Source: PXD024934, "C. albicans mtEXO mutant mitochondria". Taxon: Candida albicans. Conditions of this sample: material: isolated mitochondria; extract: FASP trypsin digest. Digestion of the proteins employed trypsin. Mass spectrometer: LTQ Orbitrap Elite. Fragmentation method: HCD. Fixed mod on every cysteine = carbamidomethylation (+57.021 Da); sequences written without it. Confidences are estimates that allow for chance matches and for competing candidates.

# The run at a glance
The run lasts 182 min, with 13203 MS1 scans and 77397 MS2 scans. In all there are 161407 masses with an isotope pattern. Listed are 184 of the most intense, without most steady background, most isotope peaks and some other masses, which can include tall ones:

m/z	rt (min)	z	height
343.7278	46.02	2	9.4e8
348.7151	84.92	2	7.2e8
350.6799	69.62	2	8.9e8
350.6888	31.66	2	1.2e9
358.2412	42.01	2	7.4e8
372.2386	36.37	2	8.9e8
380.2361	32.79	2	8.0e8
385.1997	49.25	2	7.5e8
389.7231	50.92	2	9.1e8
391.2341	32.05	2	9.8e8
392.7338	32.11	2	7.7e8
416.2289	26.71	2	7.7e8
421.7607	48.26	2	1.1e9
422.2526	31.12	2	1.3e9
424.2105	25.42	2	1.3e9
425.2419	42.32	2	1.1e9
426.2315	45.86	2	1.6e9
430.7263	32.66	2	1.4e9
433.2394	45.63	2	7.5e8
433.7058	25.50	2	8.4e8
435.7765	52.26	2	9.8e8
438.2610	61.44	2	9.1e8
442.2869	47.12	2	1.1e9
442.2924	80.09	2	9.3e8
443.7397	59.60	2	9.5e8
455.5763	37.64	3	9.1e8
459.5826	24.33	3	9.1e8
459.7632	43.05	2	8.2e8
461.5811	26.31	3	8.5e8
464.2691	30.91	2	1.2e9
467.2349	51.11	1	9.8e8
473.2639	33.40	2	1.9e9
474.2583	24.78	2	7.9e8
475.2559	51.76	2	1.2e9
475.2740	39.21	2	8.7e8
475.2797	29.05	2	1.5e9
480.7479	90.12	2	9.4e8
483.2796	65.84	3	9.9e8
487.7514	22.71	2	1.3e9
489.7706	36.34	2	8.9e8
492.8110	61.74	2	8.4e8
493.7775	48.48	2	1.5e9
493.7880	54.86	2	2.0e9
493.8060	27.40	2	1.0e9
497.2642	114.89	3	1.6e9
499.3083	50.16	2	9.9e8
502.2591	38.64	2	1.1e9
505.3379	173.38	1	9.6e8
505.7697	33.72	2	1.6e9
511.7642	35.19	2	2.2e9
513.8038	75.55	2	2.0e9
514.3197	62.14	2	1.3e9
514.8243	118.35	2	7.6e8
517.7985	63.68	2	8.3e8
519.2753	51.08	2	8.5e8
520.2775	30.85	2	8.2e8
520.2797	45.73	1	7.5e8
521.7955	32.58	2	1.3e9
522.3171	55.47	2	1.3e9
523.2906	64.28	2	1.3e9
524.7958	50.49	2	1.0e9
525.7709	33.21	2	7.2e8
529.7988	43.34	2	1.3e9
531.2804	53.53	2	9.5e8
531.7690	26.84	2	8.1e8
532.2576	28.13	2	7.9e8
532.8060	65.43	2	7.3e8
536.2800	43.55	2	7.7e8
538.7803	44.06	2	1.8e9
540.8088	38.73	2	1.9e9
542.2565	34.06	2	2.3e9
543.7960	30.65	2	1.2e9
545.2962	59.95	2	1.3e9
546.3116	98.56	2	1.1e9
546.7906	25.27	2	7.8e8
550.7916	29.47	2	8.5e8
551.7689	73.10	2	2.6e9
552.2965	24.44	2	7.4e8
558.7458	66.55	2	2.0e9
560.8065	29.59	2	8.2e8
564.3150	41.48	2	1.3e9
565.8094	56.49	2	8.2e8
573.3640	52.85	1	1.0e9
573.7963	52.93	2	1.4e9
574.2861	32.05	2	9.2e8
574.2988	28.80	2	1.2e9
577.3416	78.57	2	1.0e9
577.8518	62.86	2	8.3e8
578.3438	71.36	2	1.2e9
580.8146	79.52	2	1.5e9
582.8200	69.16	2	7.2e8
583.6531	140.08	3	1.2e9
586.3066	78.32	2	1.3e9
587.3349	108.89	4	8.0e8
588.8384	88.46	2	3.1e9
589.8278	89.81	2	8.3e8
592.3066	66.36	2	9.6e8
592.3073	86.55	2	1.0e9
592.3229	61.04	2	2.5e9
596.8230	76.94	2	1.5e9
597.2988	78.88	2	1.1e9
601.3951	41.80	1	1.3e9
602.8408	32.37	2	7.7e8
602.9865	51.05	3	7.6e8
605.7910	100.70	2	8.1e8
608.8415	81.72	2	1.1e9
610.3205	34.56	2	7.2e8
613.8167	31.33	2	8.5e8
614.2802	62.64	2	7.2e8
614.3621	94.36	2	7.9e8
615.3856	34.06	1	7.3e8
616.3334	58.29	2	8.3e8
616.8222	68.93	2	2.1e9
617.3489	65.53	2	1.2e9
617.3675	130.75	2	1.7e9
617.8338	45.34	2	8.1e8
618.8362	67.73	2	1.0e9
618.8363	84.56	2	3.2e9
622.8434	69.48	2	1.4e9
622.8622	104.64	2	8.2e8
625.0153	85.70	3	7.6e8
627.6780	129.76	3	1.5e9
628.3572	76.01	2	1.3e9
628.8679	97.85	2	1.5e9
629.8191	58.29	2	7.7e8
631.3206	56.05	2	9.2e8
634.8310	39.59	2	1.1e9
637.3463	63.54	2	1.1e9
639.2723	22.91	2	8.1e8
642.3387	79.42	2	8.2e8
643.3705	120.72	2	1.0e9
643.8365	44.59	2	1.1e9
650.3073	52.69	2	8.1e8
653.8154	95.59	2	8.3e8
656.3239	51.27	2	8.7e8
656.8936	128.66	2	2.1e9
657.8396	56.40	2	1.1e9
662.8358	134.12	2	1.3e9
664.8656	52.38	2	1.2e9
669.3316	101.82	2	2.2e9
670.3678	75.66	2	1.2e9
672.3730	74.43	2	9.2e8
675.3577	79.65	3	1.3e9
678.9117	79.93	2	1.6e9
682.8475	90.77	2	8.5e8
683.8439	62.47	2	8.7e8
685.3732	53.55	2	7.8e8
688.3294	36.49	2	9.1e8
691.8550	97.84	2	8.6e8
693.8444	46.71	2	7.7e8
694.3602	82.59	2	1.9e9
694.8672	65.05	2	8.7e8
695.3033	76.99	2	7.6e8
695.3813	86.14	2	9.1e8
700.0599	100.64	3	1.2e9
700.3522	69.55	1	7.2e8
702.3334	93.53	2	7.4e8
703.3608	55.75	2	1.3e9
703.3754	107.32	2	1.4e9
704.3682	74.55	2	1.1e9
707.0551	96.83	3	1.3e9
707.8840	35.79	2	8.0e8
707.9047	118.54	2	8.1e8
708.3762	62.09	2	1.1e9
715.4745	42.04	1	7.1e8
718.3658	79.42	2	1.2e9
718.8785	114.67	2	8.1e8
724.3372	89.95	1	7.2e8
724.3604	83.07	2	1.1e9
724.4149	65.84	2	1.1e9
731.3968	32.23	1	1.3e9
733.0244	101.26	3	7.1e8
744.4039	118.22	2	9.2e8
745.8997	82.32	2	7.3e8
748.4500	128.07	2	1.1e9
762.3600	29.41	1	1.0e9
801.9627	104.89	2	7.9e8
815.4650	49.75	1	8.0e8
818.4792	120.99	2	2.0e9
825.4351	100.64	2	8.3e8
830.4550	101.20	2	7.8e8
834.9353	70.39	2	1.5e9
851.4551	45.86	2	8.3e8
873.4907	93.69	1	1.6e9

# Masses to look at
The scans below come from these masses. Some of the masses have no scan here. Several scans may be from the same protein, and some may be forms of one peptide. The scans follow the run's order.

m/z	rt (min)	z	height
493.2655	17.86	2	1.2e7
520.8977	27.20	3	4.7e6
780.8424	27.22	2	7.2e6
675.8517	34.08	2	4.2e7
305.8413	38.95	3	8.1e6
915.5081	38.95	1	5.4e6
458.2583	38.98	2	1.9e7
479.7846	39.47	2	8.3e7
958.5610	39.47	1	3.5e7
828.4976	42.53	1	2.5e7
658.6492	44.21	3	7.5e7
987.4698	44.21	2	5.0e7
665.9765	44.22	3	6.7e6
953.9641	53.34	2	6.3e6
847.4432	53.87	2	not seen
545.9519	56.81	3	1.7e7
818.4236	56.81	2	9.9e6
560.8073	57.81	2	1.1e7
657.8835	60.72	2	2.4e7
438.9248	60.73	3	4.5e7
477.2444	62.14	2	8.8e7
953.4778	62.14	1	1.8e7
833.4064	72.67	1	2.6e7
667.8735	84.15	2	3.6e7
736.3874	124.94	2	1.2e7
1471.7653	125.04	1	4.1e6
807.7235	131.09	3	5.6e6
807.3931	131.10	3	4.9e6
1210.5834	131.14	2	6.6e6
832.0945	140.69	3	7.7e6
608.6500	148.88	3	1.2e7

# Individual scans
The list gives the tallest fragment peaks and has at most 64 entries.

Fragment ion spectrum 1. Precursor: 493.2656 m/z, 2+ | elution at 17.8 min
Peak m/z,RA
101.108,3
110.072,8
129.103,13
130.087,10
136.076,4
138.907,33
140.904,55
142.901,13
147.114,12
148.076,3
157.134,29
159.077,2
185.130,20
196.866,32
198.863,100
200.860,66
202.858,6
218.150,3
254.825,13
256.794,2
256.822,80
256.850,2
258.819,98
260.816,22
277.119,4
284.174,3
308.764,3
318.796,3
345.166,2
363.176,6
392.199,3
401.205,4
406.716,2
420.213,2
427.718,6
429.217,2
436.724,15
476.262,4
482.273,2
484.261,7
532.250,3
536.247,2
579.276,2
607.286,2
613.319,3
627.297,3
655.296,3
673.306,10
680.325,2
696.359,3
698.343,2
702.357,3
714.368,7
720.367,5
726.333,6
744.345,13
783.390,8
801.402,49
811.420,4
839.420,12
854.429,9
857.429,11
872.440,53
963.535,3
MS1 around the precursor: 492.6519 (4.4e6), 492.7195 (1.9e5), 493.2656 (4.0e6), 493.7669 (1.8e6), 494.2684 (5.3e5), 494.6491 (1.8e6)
Best candidate: not identified

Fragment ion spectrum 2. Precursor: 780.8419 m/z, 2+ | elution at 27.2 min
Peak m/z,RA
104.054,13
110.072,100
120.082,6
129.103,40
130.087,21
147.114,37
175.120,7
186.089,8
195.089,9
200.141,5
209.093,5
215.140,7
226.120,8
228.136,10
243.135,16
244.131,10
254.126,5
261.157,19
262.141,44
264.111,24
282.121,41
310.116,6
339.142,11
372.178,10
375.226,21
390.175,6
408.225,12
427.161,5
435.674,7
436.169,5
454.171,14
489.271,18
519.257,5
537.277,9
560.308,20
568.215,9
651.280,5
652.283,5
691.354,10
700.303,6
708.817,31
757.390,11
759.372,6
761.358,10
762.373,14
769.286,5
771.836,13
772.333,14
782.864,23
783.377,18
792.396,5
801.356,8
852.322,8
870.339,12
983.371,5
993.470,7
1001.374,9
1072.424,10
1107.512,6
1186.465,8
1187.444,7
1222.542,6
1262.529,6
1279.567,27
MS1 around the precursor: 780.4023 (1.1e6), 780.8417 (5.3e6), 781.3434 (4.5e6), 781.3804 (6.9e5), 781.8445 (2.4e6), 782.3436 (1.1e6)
Best candidate: SGHGDNSNTMANLDK [0.99]
From: Mitofusin (FZO1, Q59P94)
Peak labels:
y1	147.114
y2	262.141
y3	375.226
y4	489.271
y5	560.308
y6	691.354
y7	792.396
y9	993.470
y10	1107.512
y11	1222.542
y12	1279.567
y13^2+	708.817
b3	282.121
b4	339.142
b5	454.171
b6	568.215
b8	769.286
b9	870.339
b9^2+	435.674
b10	1001.374
b11	1072.424
b12	1186.465
y1-H2O	129.103
y1-NH3	130.087
y2-H2O	244.131
y12-NH3	1262.529
y13-NH3^2+	700.303
b3-H2O	264.111
b9-H2O	852.322
b9-NH3^2+	427.161
b10-H2O	983.371
a3	254.126
precursor-H2O^2+	771.836
precursor-NH3^2+	772.333
int. AN	186.089
int. GH	195.089
int. NL-CO	200.141
int. NL	228.136
int. HGD	310.116
imm(M)	104.054
imm(H)	110.072

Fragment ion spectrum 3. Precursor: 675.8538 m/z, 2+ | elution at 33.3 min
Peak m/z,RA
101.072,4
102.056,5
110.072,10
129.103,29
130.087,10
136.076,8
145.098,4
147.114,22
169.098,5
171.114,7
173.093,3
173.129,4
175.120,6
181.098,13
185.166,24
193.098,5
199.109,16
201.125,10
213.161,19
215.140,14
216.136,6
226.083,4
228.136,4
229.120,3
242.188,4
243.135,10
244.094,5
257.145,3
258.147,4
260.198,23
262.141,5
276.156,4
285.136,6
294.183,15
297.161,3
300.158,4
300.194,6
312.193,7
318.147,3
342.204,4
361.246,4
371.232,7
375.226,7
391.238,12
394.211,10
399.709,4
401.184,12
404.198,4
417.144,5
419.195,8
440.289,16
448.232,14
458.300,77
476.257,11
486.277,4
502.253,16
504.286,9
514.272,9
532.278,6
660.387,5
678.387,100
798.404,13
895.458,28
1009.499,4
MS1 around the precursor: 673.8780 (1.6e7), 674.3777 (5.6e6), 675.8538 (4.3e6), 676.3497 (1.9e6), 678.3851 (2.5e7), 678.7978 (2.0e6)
Best candidate: VLENPPAQPEEK [0.99]
From: Altered inheritance of mitochondria protein 9, mitochondrial (AIM9, Q5A922)
Peak labels:
y1	147.114
y2	276.156
y4	502.253
y7	798.404
y7^2+	399.709
y8	895.458
y8^2+	448.232
y9	1009.499
b2	213.161
b3	342.204
y1-H2O	129.103
y1-NH3	130.087
y2-H2O	258.147
a2	185.166
int. PPAQ	394.211
imm(Q)	101.072
imm(E)	102.056

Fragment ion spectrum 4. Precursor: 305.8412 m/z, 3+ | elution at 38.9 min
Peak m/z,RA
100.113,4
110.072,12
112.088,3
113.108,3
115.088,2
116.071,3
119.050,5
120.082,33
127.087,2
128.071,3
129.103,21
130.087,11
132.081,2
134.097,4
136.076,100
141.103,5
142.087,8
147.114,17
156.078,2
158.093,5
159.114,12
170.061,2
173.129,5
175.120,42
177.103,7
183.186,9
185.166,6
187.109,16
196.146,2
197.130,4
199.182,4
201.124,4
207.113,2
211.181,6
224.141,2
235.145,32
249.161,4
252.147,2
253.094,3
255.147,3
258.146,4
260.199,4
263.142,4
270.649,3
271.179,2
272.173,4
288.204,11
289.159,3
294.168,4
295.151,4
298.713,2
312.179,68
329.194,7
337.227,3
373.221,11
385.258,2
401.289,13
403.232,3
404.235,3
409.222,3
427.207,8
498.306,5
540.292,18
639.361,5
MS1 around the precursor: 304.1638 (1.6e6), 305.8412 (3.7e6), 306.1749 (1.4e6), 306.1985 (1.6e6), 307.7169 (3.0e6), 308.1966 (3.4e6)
Best candidate: IYVLDHR [0.99]
From: Mitofusin (FZO1, Q59P94)
Peak labels:
y1	175.120
y2	312.179
y3	427.207
y4	540.292
y4^2+	270.649
y5	639.361
y1-NH3	158.093
y2-H2O	294.168
y2-NH3	295.151
a2	249.161
int. YV-CO	235.145
int. DH	253.094
int. YV	263.142
imm(H)	110.072
imm(R-NH3)	112.088
imm(Y)	136.076

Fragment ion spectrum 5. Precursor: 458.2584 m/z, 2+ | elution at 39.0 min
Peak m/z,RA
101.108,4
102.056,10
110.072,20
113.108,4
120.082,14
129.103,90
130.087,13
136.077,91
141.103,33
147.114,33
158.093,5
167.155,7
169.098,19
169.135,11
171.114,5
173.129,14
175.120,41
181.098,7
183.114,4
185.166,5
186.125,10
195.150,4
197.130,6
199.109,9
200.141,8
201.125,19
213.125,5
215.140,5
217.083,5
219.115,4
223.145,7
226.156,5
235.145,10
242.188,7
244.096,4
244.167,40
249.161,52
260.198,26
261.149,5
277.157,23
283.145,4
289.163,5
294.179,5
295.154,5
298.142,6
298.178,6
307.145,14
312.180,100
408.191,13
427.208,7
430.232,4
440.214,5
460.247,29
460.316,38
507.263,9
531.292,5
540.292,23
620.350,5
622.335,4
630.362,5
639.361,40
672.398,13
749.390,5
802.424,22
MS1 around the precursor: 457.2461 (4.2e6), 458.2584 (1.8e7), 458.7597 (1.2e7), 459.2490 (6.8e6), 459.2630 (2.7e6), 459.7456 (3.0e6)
Same neutral mass as scan 4, in a different charge state and at about the same time. Shared peaks include that scan's y1, y2, y3, y4 and y5.
Best candidate: IYVLDHR [0.99]
From: Mitofusin (FZO1, Q59P94)
Peak labels:
y1	175.120
y2	312.180
y3	427.208
y4	540.292
y5	639.361
y6	802.424
b2	277.157
y1-NH3	158.093
y2-NH3	295.154
y5-NH3	622.335
a2	249.161
imm(H)	110.072
imm(Y)	136.077

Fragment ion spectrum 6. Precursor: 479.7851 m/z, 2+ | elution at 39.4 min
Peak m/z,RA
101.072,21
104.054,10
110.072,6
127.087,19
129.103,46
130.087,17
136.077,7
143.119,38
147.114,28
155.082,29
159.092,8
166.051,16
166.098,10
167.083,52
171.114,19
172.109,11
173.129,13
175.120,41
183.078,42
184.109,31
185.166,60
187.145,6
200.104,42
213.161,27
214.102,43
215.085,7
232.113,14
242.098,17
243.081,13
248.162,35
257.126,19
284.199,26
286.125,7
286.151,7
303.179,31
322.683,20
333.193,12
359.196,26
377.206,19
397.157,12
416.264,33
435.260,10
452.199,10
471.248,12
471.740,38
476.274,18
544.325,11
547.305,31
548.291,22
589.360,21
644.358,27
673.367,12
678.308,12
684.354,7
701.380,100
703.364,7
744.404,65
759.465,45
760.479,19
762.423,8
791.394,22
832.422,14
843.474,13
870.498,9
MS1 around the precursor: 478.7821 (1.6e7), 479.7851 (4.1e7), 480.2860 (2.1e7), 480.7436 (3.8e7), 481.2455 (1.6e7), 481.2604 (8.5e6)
Best candidate: AQGILVETK [0.99]
From: Altered inheritance of mitochondria protein 9, mitochondrial (AIM9, Q5A922)
Peak labels:
y1	147.114
y2	248.162
y3	377.206
y4	476.274
y5	589.360
y7	759.465
b2	200.104
b3	257.126
y1-H2O	129.103
y1-NH3	130.087
y3-H2O	359.196
y8-NH3	870.498
y8-H2O^2+	435.260
b2-NH3	183.078
a2	172.109
int. GIL	284.199
imm(Q)	101.072
Likely also present: QMGPMIQR [z=2] - y1 175.120, y2 303.179, y3 416.264, y4 547.305, y5 644.358, y6 701.380, y7 832.422

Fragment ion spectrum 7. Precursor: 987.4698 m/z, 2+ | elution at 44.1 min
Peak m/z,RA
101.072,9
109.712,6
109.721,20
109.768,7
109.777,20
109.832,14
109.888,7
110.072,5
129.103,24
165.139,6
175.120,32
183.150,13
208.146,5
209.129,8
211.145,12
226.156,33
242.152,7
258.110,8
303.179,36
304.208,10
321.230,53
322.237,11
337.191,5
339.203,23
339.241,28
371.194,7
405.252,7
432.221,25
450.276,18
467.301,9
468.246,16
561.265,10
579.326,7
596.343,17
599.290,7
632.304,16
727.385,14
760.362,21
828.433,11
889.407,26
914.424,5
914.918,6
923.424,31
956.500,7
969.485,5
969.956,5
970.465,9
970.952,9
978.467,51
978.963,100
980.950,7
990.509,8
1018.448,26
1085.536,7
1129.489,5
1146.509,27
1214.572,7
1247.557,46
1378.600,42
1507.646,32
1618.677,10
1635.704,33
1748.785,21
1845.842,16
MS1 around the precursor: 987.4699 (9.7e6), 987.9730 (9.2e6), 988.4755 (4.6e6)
Best candidate: KPLQEMTQEEQAEEGAR [0.99]
From: Mitochondrial import inner membrane translocase subunit TIM22 (TIM22, A0A1D8PI78)
Peak labels:
y1	175.120
y3	303.179
y4	432.221
y5	561.265
y6	632.304
y7	760.362
y8	889.407
y9	1018.448
y10	1146.509
y11	1247.557
y12	1378.600
y13	1507.646
y14	1635.704
y15	1748.785
y16	1845.842
y16^2+	923.424
b2	226.156
b3	339.241
b4	467.301
b5	596.343
b6	727.385
b7	828.433
b8	956.500
b9	1085.536
b10	1214.572
y10-NH3	1129.489
y14-NH3	1618.677
y16-H2O^2+	914.424
y16-NH3^2+	914.918
b2-H2O	208.146
b2-NH3	209.129
b3-H2O	321.230
b4-NH3	450.276
precursor-H2O^2+	978.467
precursor-NH3^2+	978.963
int. PL-CO	183.150
int. PL	211.145
int. LQ	242.152
int. QE	258.110
int. PLQ	339.203
int. LQE	371.194
int. PLQE	468.246
int. PLQEM	599.290
imm(Q)	101.072

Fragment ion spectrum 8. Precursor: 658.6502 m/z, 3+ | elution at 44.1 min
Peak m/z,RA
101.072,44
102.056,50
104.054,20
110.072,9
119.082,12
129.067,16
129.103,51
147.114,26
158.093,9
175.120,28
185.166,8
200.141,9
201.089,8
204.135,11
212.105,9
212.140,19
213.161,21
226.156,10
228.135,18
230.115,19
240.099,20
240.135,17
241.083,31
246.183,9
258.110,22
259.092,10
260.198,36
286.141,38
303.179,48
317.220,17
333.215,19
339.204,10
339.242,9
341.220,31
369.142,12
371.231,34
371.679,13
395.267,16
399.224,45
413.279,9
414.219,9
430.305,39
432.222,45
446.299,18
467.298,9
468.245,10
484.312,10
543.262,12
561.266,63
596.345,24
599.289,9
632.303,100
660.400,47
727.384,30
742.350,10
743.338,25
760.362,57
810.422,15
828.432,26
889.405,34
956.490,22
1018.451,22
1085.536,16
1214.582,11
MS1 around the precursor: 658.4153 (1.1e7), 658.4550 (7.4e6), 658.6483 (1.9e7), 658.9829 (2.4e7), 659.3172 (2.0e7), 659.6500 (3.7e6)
Same neutral mass as scan 7, at another charge and at about the same time. Shared peaks include that scan's y1, y3, y4, y5, y6, y7, y8 and y9.
Best candidate: KPLQEMTQEEQAEEGAR [0.99]
From: Mitochondrial import inner membrane translocase subunit TIM22 (TIM22, A0A1D8PI78)
Peak labels:
y1	175.120
y3	303.179
y4	432.222
y5	561.266
y6	632.303
y7	760.362
y8	889.405
y9	1018.451
b2	226.156
b3	339.242
b4	467.298
b5	596.345
b6	727.384
b7	828.432
b8	956.490
b9	1085.536
b10	1214.582
y1-NH3	158.093
y7-H2O	742.350
y7-NH3	743.338
y7-H2O^2+	371.679
b7-H2O	810.422
int. GA	129.067
int. AE	201.089
int. TQ-H2O	212.105
int. TQ	230.115
int. QE-H2O	240.099
int. EE-H2O	241.083
int. QE	258.110
int. EE	259.092
int. PLQ	339.204
int. PLQE	468.245
int. PLQEM	599.289
imm(Q)	101.072
imm(E)	102.056
imm(M)	104.054

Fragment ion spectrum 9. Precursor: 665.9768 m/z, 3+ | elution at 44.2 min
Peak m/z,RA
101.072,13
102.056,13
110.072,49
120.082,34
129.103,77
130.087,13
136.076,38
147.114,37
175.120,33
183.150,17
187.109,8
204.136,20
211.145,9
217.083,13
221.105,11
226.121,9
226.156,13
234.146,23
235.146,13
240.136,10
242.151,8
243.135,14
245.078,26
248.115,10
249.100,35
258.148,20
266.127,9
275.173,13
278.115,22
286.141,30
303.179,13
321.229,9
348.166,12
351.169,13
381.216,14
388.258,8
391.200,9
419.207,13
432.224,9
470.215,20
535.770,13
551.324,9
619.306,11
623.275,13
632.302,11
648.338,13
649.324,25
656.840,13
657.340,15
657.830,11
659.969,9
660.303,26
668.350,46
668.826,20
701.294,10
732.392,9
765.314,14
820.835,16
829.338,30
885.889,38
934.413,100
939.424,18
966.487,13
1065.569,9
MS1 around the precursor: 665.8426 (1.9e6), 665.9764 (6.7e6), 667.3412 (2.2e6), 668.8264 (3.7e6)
Compared with scan 8, this peptide measures about 21.98 Da heavier. Recurring here: scan 8's b2, y1, y3, y4 and y6.
Best candidate: KPLQEMTQEEQAEEGAR, carrying a sodium ion in place of a proton (+21.982 Da) at an undetermined site [0.90]
From: Mitochondrial import inner membrane translocase subunit TIM22 (TIM22, A0A1D8PI78)
Peak labels:
y1	175.120
y3	303.179
y4	432.224
y6	632.302
y13^2+	765.314
y14^2+	829.338
y15^2+	885.889
y16^2+	934.413
y16^3+	623.275
b2	226.156
y14-NH3^2+	820.835
b3-H2O	321.229
precursor-H2O^3+	659.969
precursor-NH3^3+	660.303
imm(Q)	101.072
imm(E)	102.056

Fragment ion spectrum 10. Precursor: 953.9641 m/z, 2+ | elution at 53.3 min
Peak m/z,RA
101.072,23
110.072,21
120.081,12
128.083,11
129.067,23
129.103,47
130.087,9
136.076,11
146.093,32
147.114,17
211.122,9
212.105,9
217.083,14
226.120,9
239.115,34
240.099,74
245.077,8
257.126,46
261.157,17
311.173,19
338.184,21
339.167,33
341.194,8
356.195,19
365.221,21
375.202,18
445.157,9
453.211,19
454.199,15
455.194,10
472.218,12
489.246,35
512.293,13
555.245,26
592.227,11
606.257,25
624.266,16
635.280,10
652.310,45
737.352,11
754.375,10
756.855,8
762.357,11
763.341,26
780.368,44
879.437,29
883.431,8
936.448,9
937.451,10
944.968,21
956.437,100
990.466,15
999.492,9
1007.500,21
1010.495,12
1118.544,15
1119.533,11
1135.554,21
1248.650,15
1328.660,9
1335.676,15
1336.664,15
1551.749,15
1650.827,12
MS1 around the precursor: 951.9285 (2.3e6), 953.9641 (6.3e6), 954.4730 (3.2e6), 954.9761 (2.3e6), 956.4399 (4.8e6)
Best candidate: QQVDTSLQQVQYNNNK [0.90]
From: Mitofusin (FZO1, Q59P94)
Peak labels:
y1	147.114
y2	261.157
y3	375.202
y4	489.246
y5	652.310
y6	780.368
y7	879.437
y8	1007.500
y9	1135.554
y10	1248.650
y11	1335.676
y13	1551.749
y14	1650.827
b2	257.126
b3	356.195
y1-H2O	129.103
y1-NH3	130.087
y4-NH3	472.218
y5-NH3	635.280
y6-NH3	763.341
y8-NH3	990.466
b2-H2O	239.115
b2-NH3	240.099
b3-H2O	338.184
b3-NH3	339.167
b4-H2O	453.211
b4-NH3	454.199
b5-NH3	555.245
b7-H2O	754.375
b9-H2O	1010.495
a1	101.072
precursor-H2O^2+	944.968
int. DT	217.083
imm(Y)	136.076

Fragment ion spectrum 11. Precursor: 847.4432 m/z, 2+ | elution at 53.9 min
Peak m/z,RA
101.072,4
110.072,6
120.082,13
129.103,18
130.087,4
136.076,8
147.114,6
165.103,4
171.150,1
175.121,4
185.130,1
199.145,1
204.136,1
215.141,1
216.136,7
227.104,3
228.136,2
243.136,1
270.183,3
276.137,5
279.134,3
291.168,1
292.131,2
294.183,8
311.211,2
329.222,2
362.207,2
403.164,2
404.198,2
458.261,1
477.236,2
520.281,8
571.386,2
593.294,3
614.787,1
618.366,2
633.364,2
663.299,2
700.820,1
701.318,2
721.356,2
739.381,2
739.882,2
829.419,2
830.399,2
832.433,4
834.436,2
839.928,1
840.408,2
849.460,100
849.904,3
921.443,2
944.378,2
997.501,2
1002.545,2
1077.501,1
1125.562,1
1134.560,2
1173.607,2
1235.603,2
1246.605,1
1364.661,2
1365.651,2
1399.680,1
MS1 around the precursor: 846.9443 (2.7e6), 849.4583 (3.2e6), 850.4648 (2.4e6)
Best candidate: SKIETDEKELPEFK selected as M+1 [0.99]
From: Mitofusin (FZO1, Q59P94)
Peak labels:
y1	147.114
y2	294.183
y4	520.281
y5	633.364
y9	1134.560
y10	1235.603
y11	1364.661
y12^2+	739.381
b2	216.136
b3	329.222
b4	458.261
b10	1173.607
b12	1399.680
y1-H2O	129.103
y1-NH3	130.087
b3-H2O	311.211
imm(F)	120.082
y12^2+ M+1	739.882

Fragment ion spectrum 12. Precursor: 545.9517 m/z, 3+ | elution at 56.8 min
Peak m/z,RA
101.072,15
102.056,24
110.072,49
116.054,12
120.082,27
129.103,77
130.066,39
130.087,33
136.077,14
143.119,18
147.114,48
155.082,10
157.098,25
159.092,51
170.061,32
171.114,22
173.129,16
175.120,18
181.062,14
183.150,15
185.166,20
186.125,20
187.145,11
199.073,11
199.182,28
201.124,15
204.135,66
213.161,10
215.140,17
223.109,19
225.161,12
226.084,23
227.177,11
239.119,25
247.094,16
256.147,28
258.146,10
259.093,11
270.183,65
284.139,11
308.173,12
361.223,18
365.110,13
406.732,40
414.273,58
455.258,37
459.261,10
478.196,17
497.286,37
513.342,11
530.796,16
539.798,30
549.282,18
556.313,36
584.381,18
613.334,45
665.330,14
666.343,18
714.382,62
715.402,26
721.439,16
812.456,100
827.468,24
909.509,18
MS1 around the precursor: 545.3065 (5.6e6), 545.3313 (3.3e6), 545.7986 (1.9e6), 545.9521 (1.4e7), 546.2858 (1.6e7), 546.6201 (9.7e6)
Best candidate: ENNSIEEVHAVPIGK [0.99]
From: Mitofusin (FZO1, Q59P94)
Peak labels:
y1	147.114
y2	204.135
y4	414.273
y5	513.342
y6	584.381
y7	721.439
y7^2+	361.223
y10^2+	539.798
y1-H2O	129.103
y1-NH3	130.087
y2-H2O	186.125
y10-H2O^2+	530.796
b2-H2O	226.084
a1	102.056
int. VHA	308.173
imm(H)	110.072

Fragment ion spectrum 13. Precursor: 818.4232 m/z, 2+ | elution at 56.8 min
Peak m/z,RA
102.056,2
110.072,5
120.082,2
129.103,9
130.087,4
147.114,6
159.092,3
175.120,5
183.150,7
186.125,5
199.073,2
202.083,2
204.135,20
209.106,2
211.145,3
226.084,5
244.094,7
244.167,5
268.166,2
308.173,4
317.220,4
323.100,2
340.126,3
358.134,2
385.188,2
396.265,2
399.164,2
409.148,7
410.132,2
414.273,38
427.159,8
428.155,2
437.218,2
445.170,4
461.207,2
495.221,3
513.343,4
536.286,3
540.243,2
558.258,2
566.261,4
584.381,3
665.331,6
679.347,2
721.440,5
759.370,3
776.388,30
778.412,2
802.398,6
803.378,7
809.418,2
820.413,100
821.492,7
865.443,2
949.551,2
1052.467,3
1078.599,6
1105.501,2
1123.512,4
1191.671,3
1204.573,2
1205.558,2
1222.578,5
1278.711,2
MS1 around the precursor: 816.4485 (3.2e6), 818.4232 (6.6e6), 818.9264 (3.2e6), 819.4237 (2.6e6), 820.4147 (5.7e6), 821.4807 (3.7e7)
Same neutral mass as scan 12, at another charge and at about the same time. Recurring here: scan 12's y1, y2, y4, y5, y6 and y7.
Best candidate: ENNSIEEVHAVPIGK [0.99]
From: Mitofusin (FZO1, Q59P94)
Peak labels:
y1	147.114
y2	204.135
y3	317.220
y4	414.273
y5	513.343
y6	584.381
y7	721.440
y9	949.551
y10	1078.599
y11	1191.671
y12	1278.711
b2	244.094
b3	358.134
b4	445.170
b5	558.258
b9	1052.467
b10	1123.512
b11	1222.578
y1-H2O	129.103
y1-NH3	130.087
y2-H2O	186.125
y4-H2O	396.265
b2-H2O	226.084
b3-H2O	340.126
b4-H2O	427.159
b5-H2O	540.243
b10-H2O	1105.501
b11-H2O	1204.573
b11-NH3	1205.558
a1	102.056
precursor-H2O^2+	809.418
int. AVP	268.166
int. VHA	308.173
int. EVHA	437.218
int. EEVH	495.221
imm(H)	110.072

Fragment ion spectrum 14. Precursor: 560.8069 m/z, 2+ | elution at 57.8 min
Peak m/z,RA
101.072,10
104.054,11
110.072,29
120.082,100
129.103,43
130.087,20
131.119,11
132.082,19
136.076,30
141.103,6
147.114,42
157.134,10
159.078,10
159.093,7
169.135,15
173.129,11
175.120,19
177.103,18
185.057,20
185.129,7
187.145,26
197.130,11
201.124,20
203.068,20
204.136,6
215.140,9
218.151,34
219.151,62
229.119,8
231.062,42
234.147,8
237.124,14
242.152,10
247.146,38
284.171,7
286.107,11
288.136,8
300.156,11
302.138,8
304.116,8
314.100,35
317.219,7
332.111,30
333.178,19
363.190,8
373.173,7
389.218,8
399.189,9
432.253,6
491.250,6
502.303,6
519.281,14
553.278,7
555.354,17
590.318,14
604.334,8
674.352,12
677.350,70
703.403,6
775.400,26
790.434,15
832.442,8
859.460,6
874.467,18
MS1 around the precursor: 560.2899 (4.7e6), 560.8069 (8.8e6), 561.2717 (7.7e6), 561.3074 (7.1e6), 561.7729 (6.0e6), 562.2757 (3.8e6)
Best candidate: VFVTGDLNAGK [0.99]
From: Mitofusin (FZO1, Q59P94)
Peak labels:
y1	147.114
y2	204.136
y4	389.218
y5	502.303
y7	674.352
y8	775.400
y9	874.467
b2	247.146
y1-H2O	129.103
y1-NH3	130.087
a2	219.151
int. VTGD	373.173
imm(F)	120.082
Likely also present: DDTISASVDAK [z=2] - y2 218.151, b2 231.062, b3 332.111, y3 333.178, y5 519.281, y6 590.318, y7 677.350, y8 790.434

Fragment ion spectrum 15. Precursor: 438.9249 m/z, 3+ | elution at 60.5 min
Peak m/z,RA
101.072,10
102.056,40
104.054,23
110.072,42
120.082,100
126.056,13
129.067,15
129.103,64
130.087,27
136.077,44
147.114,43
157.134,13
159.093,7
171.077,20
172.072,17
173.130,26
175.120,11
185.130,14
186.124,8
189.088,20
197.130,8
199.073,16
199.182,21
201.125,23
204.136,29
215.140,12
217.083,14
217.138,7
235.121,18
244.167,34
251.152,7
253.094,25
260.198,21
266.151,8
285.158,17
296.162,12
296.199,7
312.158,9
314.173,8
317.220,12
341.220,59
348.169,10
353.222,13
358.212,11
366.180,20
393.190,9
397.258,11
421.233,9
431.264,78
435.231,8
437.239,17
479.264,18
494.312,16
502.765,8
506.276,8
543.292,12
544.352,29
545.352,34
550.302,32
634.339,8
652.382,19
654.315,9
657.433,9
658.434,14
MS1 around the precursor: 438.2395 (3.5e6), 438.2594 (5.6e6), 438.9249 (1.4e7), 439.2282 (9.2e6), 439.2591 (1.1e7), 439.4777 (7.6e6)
Best candidate: HDLIAIASPHIK [0.99]
From: Altered inheritance of mitochondria protein 9, mitochondrial (AIM9, Q5A922)
Peak labels:
y1	147.114
y2	260.198
y3	397.258
y4	494.312
y6	652.382
b2	253.094
b3	366.180
b4	479.264
b5	550.302
y1-H2O	129.103
y1-NH3	130.087
b3-H2O	348.169
int. ASPH	393.190
imm(H)	110.072

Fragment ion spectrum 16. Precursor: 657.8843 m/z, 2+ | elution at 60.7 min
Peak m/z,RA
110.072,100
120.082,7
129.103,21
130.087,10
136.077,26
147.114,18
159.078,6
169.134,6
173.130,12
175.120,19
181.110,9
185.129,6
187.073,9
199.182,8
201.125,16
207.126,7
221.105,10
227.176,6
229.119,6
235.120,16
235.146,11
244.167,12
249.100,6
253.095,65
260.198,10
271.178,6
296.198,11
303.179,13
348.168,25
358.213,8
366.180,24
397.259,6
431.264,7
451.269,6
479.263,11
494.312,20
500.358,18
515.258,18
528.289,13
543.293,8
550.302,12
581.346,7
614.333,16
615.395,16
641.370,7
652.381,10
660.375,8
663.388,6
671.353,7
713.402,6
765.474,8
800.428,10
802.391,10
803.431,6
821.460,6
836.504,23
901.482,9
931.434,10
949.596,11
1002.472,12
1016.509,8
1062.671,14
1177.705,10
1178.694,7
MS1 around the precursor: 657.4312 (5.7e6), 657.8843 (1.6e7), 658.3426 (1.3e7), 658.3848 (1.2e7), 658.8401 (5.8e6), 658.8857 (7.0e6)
Same neutral mass as scan 15, in a different charge state and at about the same time. The peaks in common include that scan's b3, b4, b5, y1, y2, y3, y4 and y6.
Best candidate: HDLIAIASPHIK [0.99]
From: Altered inheritance of mitochondria protein 9, mitochondrial (AIM9, Q5A922)
Peak labels:
y1	147.114
y2	260.198
y3	397.259
y4	494.312
y5	581.346
y6	652.381
y7	765.474
y8	836.504
y9	949.596
y10	1062.671
y11	1177.705
b2	253.095
b3	366.180
b4	479.263
b5	550.302
b6	663.388
b8	821.460
b10^2+	528.289
y1-H2O	129.103
y1-NH3	130.087
b3-H2O	348.168
a4	451.269
int. AS	159.078
int. IA	185.129
int. LI-CO	199.182
int. PH-CO	207.126
int. LI	227.176
int. DL	229.119
int. PH	235.120
imm(H)	110.072
Likely also present: LSLAEMQANNPK [z=2] - b2 201.125, y2 244.167, y3 358.213, y5 543.293, y6 671.353, y7 802.391, y8 931.434, y9 1002.472

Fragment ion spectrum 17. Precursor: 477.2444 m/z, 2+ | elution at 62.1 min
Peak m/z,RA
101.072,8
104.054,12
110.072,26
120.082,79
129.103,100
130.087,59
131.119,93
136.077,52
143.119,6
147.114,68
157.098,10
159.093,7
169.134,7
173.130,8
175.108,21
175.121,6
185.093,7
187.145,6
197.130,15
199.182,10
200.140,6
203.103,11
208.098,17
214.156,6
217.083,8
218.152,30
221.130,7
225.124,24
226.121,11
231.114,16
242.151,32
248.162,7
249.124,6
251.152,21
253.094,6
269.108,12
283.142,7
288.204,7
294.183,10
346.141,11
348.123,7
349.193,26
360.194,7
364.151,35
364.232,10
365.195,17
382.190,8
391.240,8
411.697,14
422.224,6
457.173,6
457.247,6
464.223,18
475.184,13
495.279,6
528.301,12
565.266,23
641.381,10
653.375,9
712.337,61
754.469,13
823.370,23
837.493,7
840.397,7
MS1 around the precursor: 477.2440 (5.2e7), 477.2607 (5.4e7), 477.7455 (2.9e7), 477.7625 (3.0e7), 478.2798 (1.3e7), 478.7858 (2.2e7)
Best candidate: LQFTDMAK [0.99]
From: Mitochondrial import inner membrane translocase subunit TIM22 (TIM22, A0A1D8PI78)
Peak labels:
y1	147.114
y2	218.152
y3	349.193
y4	464.223
y5	565.266
y6	712.337
y7	840.397
b2	242.151
y1-H2O	129.103
y1-NH3	130.087
y2-H2O	200.140
y7-NH3	823.370
y7-H2O^2+	411.697
b2-NH3	225.124
a2	214.156
int. FTD-H2O	346.141
int. TDM	348.123
int. FTD	364.151
imm(Q)	101.072
imm(M)	104.054
imm(F)	120.082

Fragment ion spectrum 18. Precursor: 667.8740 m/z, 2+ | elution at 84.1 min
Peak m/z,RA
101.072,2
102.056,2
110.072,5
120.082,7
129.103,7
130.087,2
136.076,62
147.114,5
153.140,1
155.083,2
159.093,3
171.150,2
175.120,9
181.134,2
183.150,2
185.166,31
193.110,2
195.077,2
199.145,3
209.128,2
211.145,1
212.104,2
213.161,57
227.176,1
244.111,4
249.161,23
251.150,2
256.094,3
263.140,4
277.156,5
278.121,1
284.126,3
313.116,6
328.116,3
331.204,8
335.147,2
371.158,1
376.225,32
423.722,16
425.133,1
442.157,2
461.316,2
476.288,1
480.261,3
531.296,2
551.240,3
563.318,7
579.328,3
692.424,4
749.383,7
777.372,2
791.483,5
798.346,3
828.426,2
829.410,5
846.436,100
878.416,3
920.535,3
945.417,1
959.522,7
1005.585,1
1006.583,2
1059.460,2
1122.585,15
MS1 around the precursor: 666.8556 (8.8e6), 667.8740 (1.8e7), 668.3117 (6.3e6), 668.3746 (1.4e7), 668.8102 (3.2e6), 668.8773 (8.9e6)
Best candidate: LVYIPGESSLTR [0.99]
From: Mitofusin (FZO1, Q59P94)
Peak labels:
y1	175.120
y4	476.288
y5	563.318
y7	749.383
y8	846.436
y8^2+	423.722
y9	959.522
y9^2+	480.261
y10	1122.585
b2	213.161
b3	376.225
y8-H2O	828.426
y8-NH3	829.410
a2	185.166
int. PG	155.083
int. IP-CO	183.150
int. IP	211.145
int. YI-CO	249.161
int. VY	263.140
int. YI	277.156
int. PGE	284.126
int. PGES	371.158
imm(E)	102.056
imm(Y)	136.076
Likely also present: NPDDVVIVAAYR [z=2] - b2 212.104, b4 442.157, y5 579.328, y7 791.483, y9 1005.585

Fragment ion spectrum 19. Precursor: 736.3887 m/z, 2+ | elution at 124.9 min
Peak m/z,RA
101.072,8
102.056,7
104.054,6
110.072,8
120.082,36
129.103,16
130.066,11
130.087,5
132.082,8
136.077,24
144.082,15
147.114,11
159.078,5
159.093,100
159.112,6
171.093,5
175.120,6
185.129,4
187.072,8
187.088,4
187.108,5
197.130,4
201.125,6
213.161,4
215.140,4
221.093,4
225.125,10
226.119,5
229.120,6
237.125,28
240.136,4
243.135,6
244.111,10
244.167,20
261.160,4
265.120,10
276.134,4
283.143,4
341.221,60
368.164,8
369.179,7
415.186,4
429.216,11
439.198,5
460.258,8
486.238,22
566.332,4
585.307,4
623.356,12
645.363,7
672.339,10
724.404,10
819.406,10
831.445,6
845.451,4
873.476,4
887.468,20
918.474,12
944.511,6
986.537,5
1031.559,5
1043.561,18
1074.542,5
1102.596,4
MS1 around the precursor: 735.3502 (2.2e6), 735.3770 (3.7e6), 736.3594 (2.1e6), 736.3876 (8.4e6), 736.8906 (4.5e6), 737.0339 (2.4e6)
Best candidate: [Acetyl]-SLWGVYTGPQPPK [0.99]
From: Mitochondrial import inner membrane translocase subunit TIM22 (TIM22, A0A1D8PI78)
Peak labels:
y1	147.114
y2	244.167
y3	341.221
y5	566.332
y6	623.356
y7	724.404
y8	887.468
y9	986.537
y10	1043.561
b2	243.135
b3	429.216
b4	486.238
b5	585.307
y1-H2O	129.103
y1-NH3	130.087
b2-H2O	225.125
a1	102.056
a2	215.140
int. TG	159.078
int. PQ	226.119
int. YT-CO	237.125
int. WG	244.111
int. YT	265.120
int. GPQ	283.143
imm(Q)	101.072
imm(Y)	136.077
imm(W)	159.093

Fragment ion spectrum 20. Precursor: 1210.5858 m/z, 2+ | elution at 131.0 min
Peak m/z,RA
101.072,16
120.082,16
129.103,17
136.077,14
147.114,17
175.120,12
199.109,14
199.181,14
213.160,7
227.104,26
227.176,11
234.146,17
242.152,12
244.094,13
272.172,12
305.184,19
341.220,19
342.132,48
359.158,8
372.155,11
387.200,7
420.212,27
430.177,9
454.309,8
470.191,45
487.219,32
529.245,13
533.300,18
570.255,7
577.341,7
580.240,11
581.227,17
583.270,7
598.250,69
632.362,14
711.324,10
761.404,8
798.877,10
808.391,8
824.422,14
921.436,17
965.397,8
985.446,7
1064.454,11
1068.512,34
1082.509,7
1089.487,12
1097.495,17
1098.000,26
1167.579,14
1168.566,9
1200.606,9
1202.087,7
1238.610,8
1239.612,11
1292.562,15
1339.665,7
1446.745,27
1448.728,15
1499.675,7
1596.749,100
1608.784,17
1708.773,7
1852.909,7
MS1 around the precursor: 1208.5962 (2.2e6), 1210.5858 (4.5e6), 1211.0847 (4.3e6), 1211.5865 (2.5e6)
Best candidate: ILPEDQQPCTAVFCEVIDASK [0.99]
From: Mitofusin (FZO1, Q59P94)
Peak labels:
y1	147.114
y2	234.146
y3	305.184
y4	420.212
y5	533.300
y6	632.362
y7	761.404
y8	921.436
y9	1068.512
y10	1167.579
y11	1238.610
y12	1339.665
y13	1499.675
y14	1596.749
y14^2+	798.877
y19^2+	1097.495
b2	227.176
b7	824.422
y1-H2O	129.103
a2	199.181
precursor-NH3^2+	1202.087
int. PED	342.132
int. DQQ	372.155
int. PCTA	430.177
int. PEDQ	470.191
int. PCTAV	529.245
int. PEDQQ	598.250
imm(Q)	101.072
imm(F)	120.082
y19^2+ M+1	1098.000
y11 M+1	1239.612

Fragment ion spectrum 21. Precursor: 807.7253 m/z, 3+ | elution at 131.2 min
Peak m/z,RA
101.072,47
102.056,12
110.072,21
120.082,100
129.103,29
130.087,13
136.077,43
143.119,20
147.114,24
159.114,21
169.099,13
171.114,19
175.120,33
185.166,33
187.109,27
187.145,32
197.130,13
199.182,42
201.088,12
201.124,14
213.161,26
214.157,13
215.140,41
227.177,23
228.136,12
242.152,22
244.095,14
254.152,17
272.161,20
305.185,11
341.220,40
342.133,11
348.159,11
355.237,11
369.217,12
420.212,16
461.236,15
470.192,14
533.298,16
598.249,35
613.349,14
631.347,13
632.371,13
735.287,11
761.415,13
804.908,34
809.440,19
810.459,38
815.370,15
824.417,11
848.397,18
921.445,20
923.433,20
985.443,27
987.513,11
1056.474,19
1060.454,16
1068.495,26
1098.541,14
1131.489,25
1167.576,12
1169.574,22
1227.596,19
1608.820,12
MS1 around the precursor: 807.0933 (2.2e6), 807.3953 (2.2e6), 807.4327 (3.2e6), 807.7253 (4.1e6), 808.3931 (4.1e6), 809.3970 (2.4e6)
Best candidate: ILPEDQQPCTAVFCEVIDASK selected as M+1 [0.99]
From: Mitofusin (FZO1, Q59P94)
Peak labels:
y1	147.114
y3	305.185
y4	420.212
y5	533.298
y6	632.371
y7	761.415
y8	921.445
y9	1068.495
y10	1167.576
b2	227.177
b7	824.417
y1-H2O	129.103
y1-NH3	130.087
a2	199.182
int. TAV-H2O	254.152
int. TAV	272.161
int. PED	342.133
int. PEDQ	470.192
int. PEDQQ	598.249
imm(Q)	101.072
imm(E)	102.056
imm(F)	120.082

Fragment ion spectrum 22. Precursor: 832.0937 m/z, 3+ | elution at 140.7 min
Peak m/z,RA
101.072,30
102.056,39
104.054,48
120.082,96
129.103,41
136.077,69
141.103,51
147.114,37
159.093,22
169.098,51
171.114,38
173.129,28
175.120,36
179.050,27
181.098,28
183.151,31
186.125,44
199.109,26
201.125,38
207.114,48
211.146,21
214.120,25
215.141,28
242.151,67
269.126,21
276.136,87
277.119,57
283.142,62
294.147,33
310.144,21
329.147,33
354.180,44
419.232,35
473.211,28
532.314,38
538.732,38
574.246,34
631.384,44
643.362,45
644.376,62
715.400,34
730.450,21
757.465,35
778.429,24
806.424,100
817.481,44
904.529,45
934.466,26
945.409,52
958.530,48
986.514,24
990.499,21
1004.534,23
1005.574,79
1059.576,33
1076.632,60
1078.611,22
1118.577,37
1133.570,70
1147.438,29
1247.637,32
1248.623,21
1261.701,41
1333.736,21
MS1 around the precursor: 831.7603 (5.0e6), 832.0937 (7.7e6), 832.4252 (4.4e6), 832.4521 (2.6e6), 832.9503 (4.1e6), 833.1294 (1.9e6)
Best candidate: ERPIFYPTEIEDDASVVLNSAK selected as M+1 [0.99]
From: Mitofusin (FZO1, Q59P94)
Peak labels:
y1	147.114
y4	419.232
y5	532.314
y6	631.384
y7	730.450
y8	817.481
y11	1118.577
y12	1247.637
b5	643.362
b6	806.424
b8	1004.534
b9	1133.570
y1-H2O	129.103
y2-NH3	201.125
y18-H2O^2+	990.499
b2-NH3	269.126
b8-H2O	986.514
a1	102.056
a6	778.429
imm(F)	120.082
imm(Y)	136.077

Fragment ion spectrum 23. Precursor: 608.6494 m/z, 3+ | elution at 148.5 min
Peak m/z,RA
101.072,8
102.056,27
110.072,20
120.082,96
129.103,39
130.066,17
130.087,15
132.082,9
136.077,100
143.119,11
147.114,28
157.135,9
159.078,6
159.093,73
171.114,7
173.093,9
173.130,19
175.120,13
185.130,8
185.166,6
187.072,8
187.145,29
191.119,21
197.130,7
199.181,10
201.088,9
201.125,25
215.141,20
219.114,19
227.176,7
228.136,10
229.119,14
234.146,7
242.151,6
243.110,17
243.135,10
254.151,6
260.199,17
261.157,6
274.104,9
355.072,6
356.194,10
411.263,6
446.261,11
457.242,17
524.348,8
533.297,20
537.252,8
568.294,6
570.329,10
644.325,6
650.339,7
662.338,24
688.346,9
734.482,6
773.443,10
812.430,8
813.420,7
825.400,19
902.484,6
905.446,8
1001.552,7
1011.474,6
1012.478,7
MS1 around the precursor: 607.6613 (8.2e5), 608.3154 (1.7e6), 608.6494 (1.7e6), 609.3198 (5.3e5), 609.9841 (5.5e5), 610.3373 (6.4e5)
Best candidate: unknown
Some peaks fit a peptide that may have been co-isolated: TLNQIIEWYESGELK [z=3] - y1 147.114, b2 215.141, y2 260.199, y4 446.261, b4 457.242, y5 533.297, y6 662.338, y7 825.400, y8 1011.474

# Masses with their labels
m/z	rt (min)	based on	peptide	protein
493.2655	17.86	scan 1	unknown	-
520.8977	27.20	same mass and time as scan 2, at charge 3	SGHGDNSNTMANLDK	FZO1
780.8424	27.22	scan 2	SGHGDNSNTMANLDK	FZO1
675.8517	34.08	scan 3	VLENPPAQPEEK	AIM9
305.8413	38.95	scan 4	IYVLDHR	FZO1
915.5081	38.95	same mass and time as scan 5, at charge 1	IYVLDHR	FZO1
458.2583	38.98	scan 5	IYVLDHR	FZO1
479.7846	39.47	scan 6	AQGILVETK	AIM9
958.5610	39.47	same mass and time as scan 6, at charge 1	AQGILVETK	AIM9
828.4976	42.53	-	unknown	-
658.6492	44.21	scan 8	KPLQEMTQEEQAEEGAR	TIM22
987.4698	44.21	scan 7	KPLQEMTQEEQAEEGAR	TIM22
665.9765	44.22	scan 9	KPLQEMTQEEQAEEGAR plus a sodium ion in place of a proton (+21.982 Da), site not determined	TIM22
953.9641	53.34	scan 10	QQVDTSLQQVQYNNNK	FZO1
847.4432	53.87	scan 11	SKIETDEKELPEFK selected as M+1	FZO1
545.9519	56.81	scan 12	ENNSIEEVHAVPIGK	FZO1
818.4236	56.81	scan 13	ENNSIEEVHAVPIGK	FZO1
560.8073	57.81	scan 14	VFVTGDLNAGK	FZO1
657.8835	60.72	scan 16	HDLIAIASPHIK	AIM9
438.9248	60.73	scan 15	HDLIAIASPHIK	AIM9
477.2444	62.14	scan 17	LQFTDMAK	TIM22
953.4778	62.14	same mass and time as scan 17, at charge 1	LQFTDMAK	TIM22
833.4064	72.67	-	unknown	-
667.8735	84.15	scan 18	LVYIPGESSLTR	FZO1
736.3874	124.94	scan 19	[Acetyl]-SLWGVYTGPQPPK	TIM22
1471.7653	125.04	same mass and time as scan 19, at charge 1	[Acetyl]-SLWGVYTGPQPPK	TIM22
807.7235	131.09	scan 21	ILPEDQQPCTAVFCEVIDASK selected as M+1	FZO1
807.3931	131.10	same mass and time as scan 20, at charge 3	ILPEDQQPCTAVFCEVIDASK	FZO1
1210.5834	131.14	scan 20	ILPEDQQPCTAVFCEVIDASK	FZO1
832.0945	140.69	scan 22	ERPIFYPTEIEDDASVVLNSAK selected as M+1	FZO1
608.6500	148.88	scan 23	unknown	-

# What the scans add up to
- Scans 2, 4, 5, 10, 11, 12, 13, 14, 18, 20, 21 and 22: 9 peptides of Mitofusin (FZO1, Q59P94). These scans cover residues 43-54, 79-94, 117-138, 156-169, 177-191, 223-233, 245-280 and 313-319 of its 874 residues.
- Scans 3, 6, 15 and 16: 3 peptides of Altered inheritance of mitochondria protein 9, mitochondrial (AIM9, Q5A922). These scans cover residues 490-501, 594-602 and 613-624 of its 624 residues.
- Scans 7, 8, 9, 17 and 19: 3 peptides of Mitochondrial import inner membrane translocase subunit TIM22 (TIM22, A0A1D8PI78). These scans cover residues 2-31 and 90-97 of its 184 residues.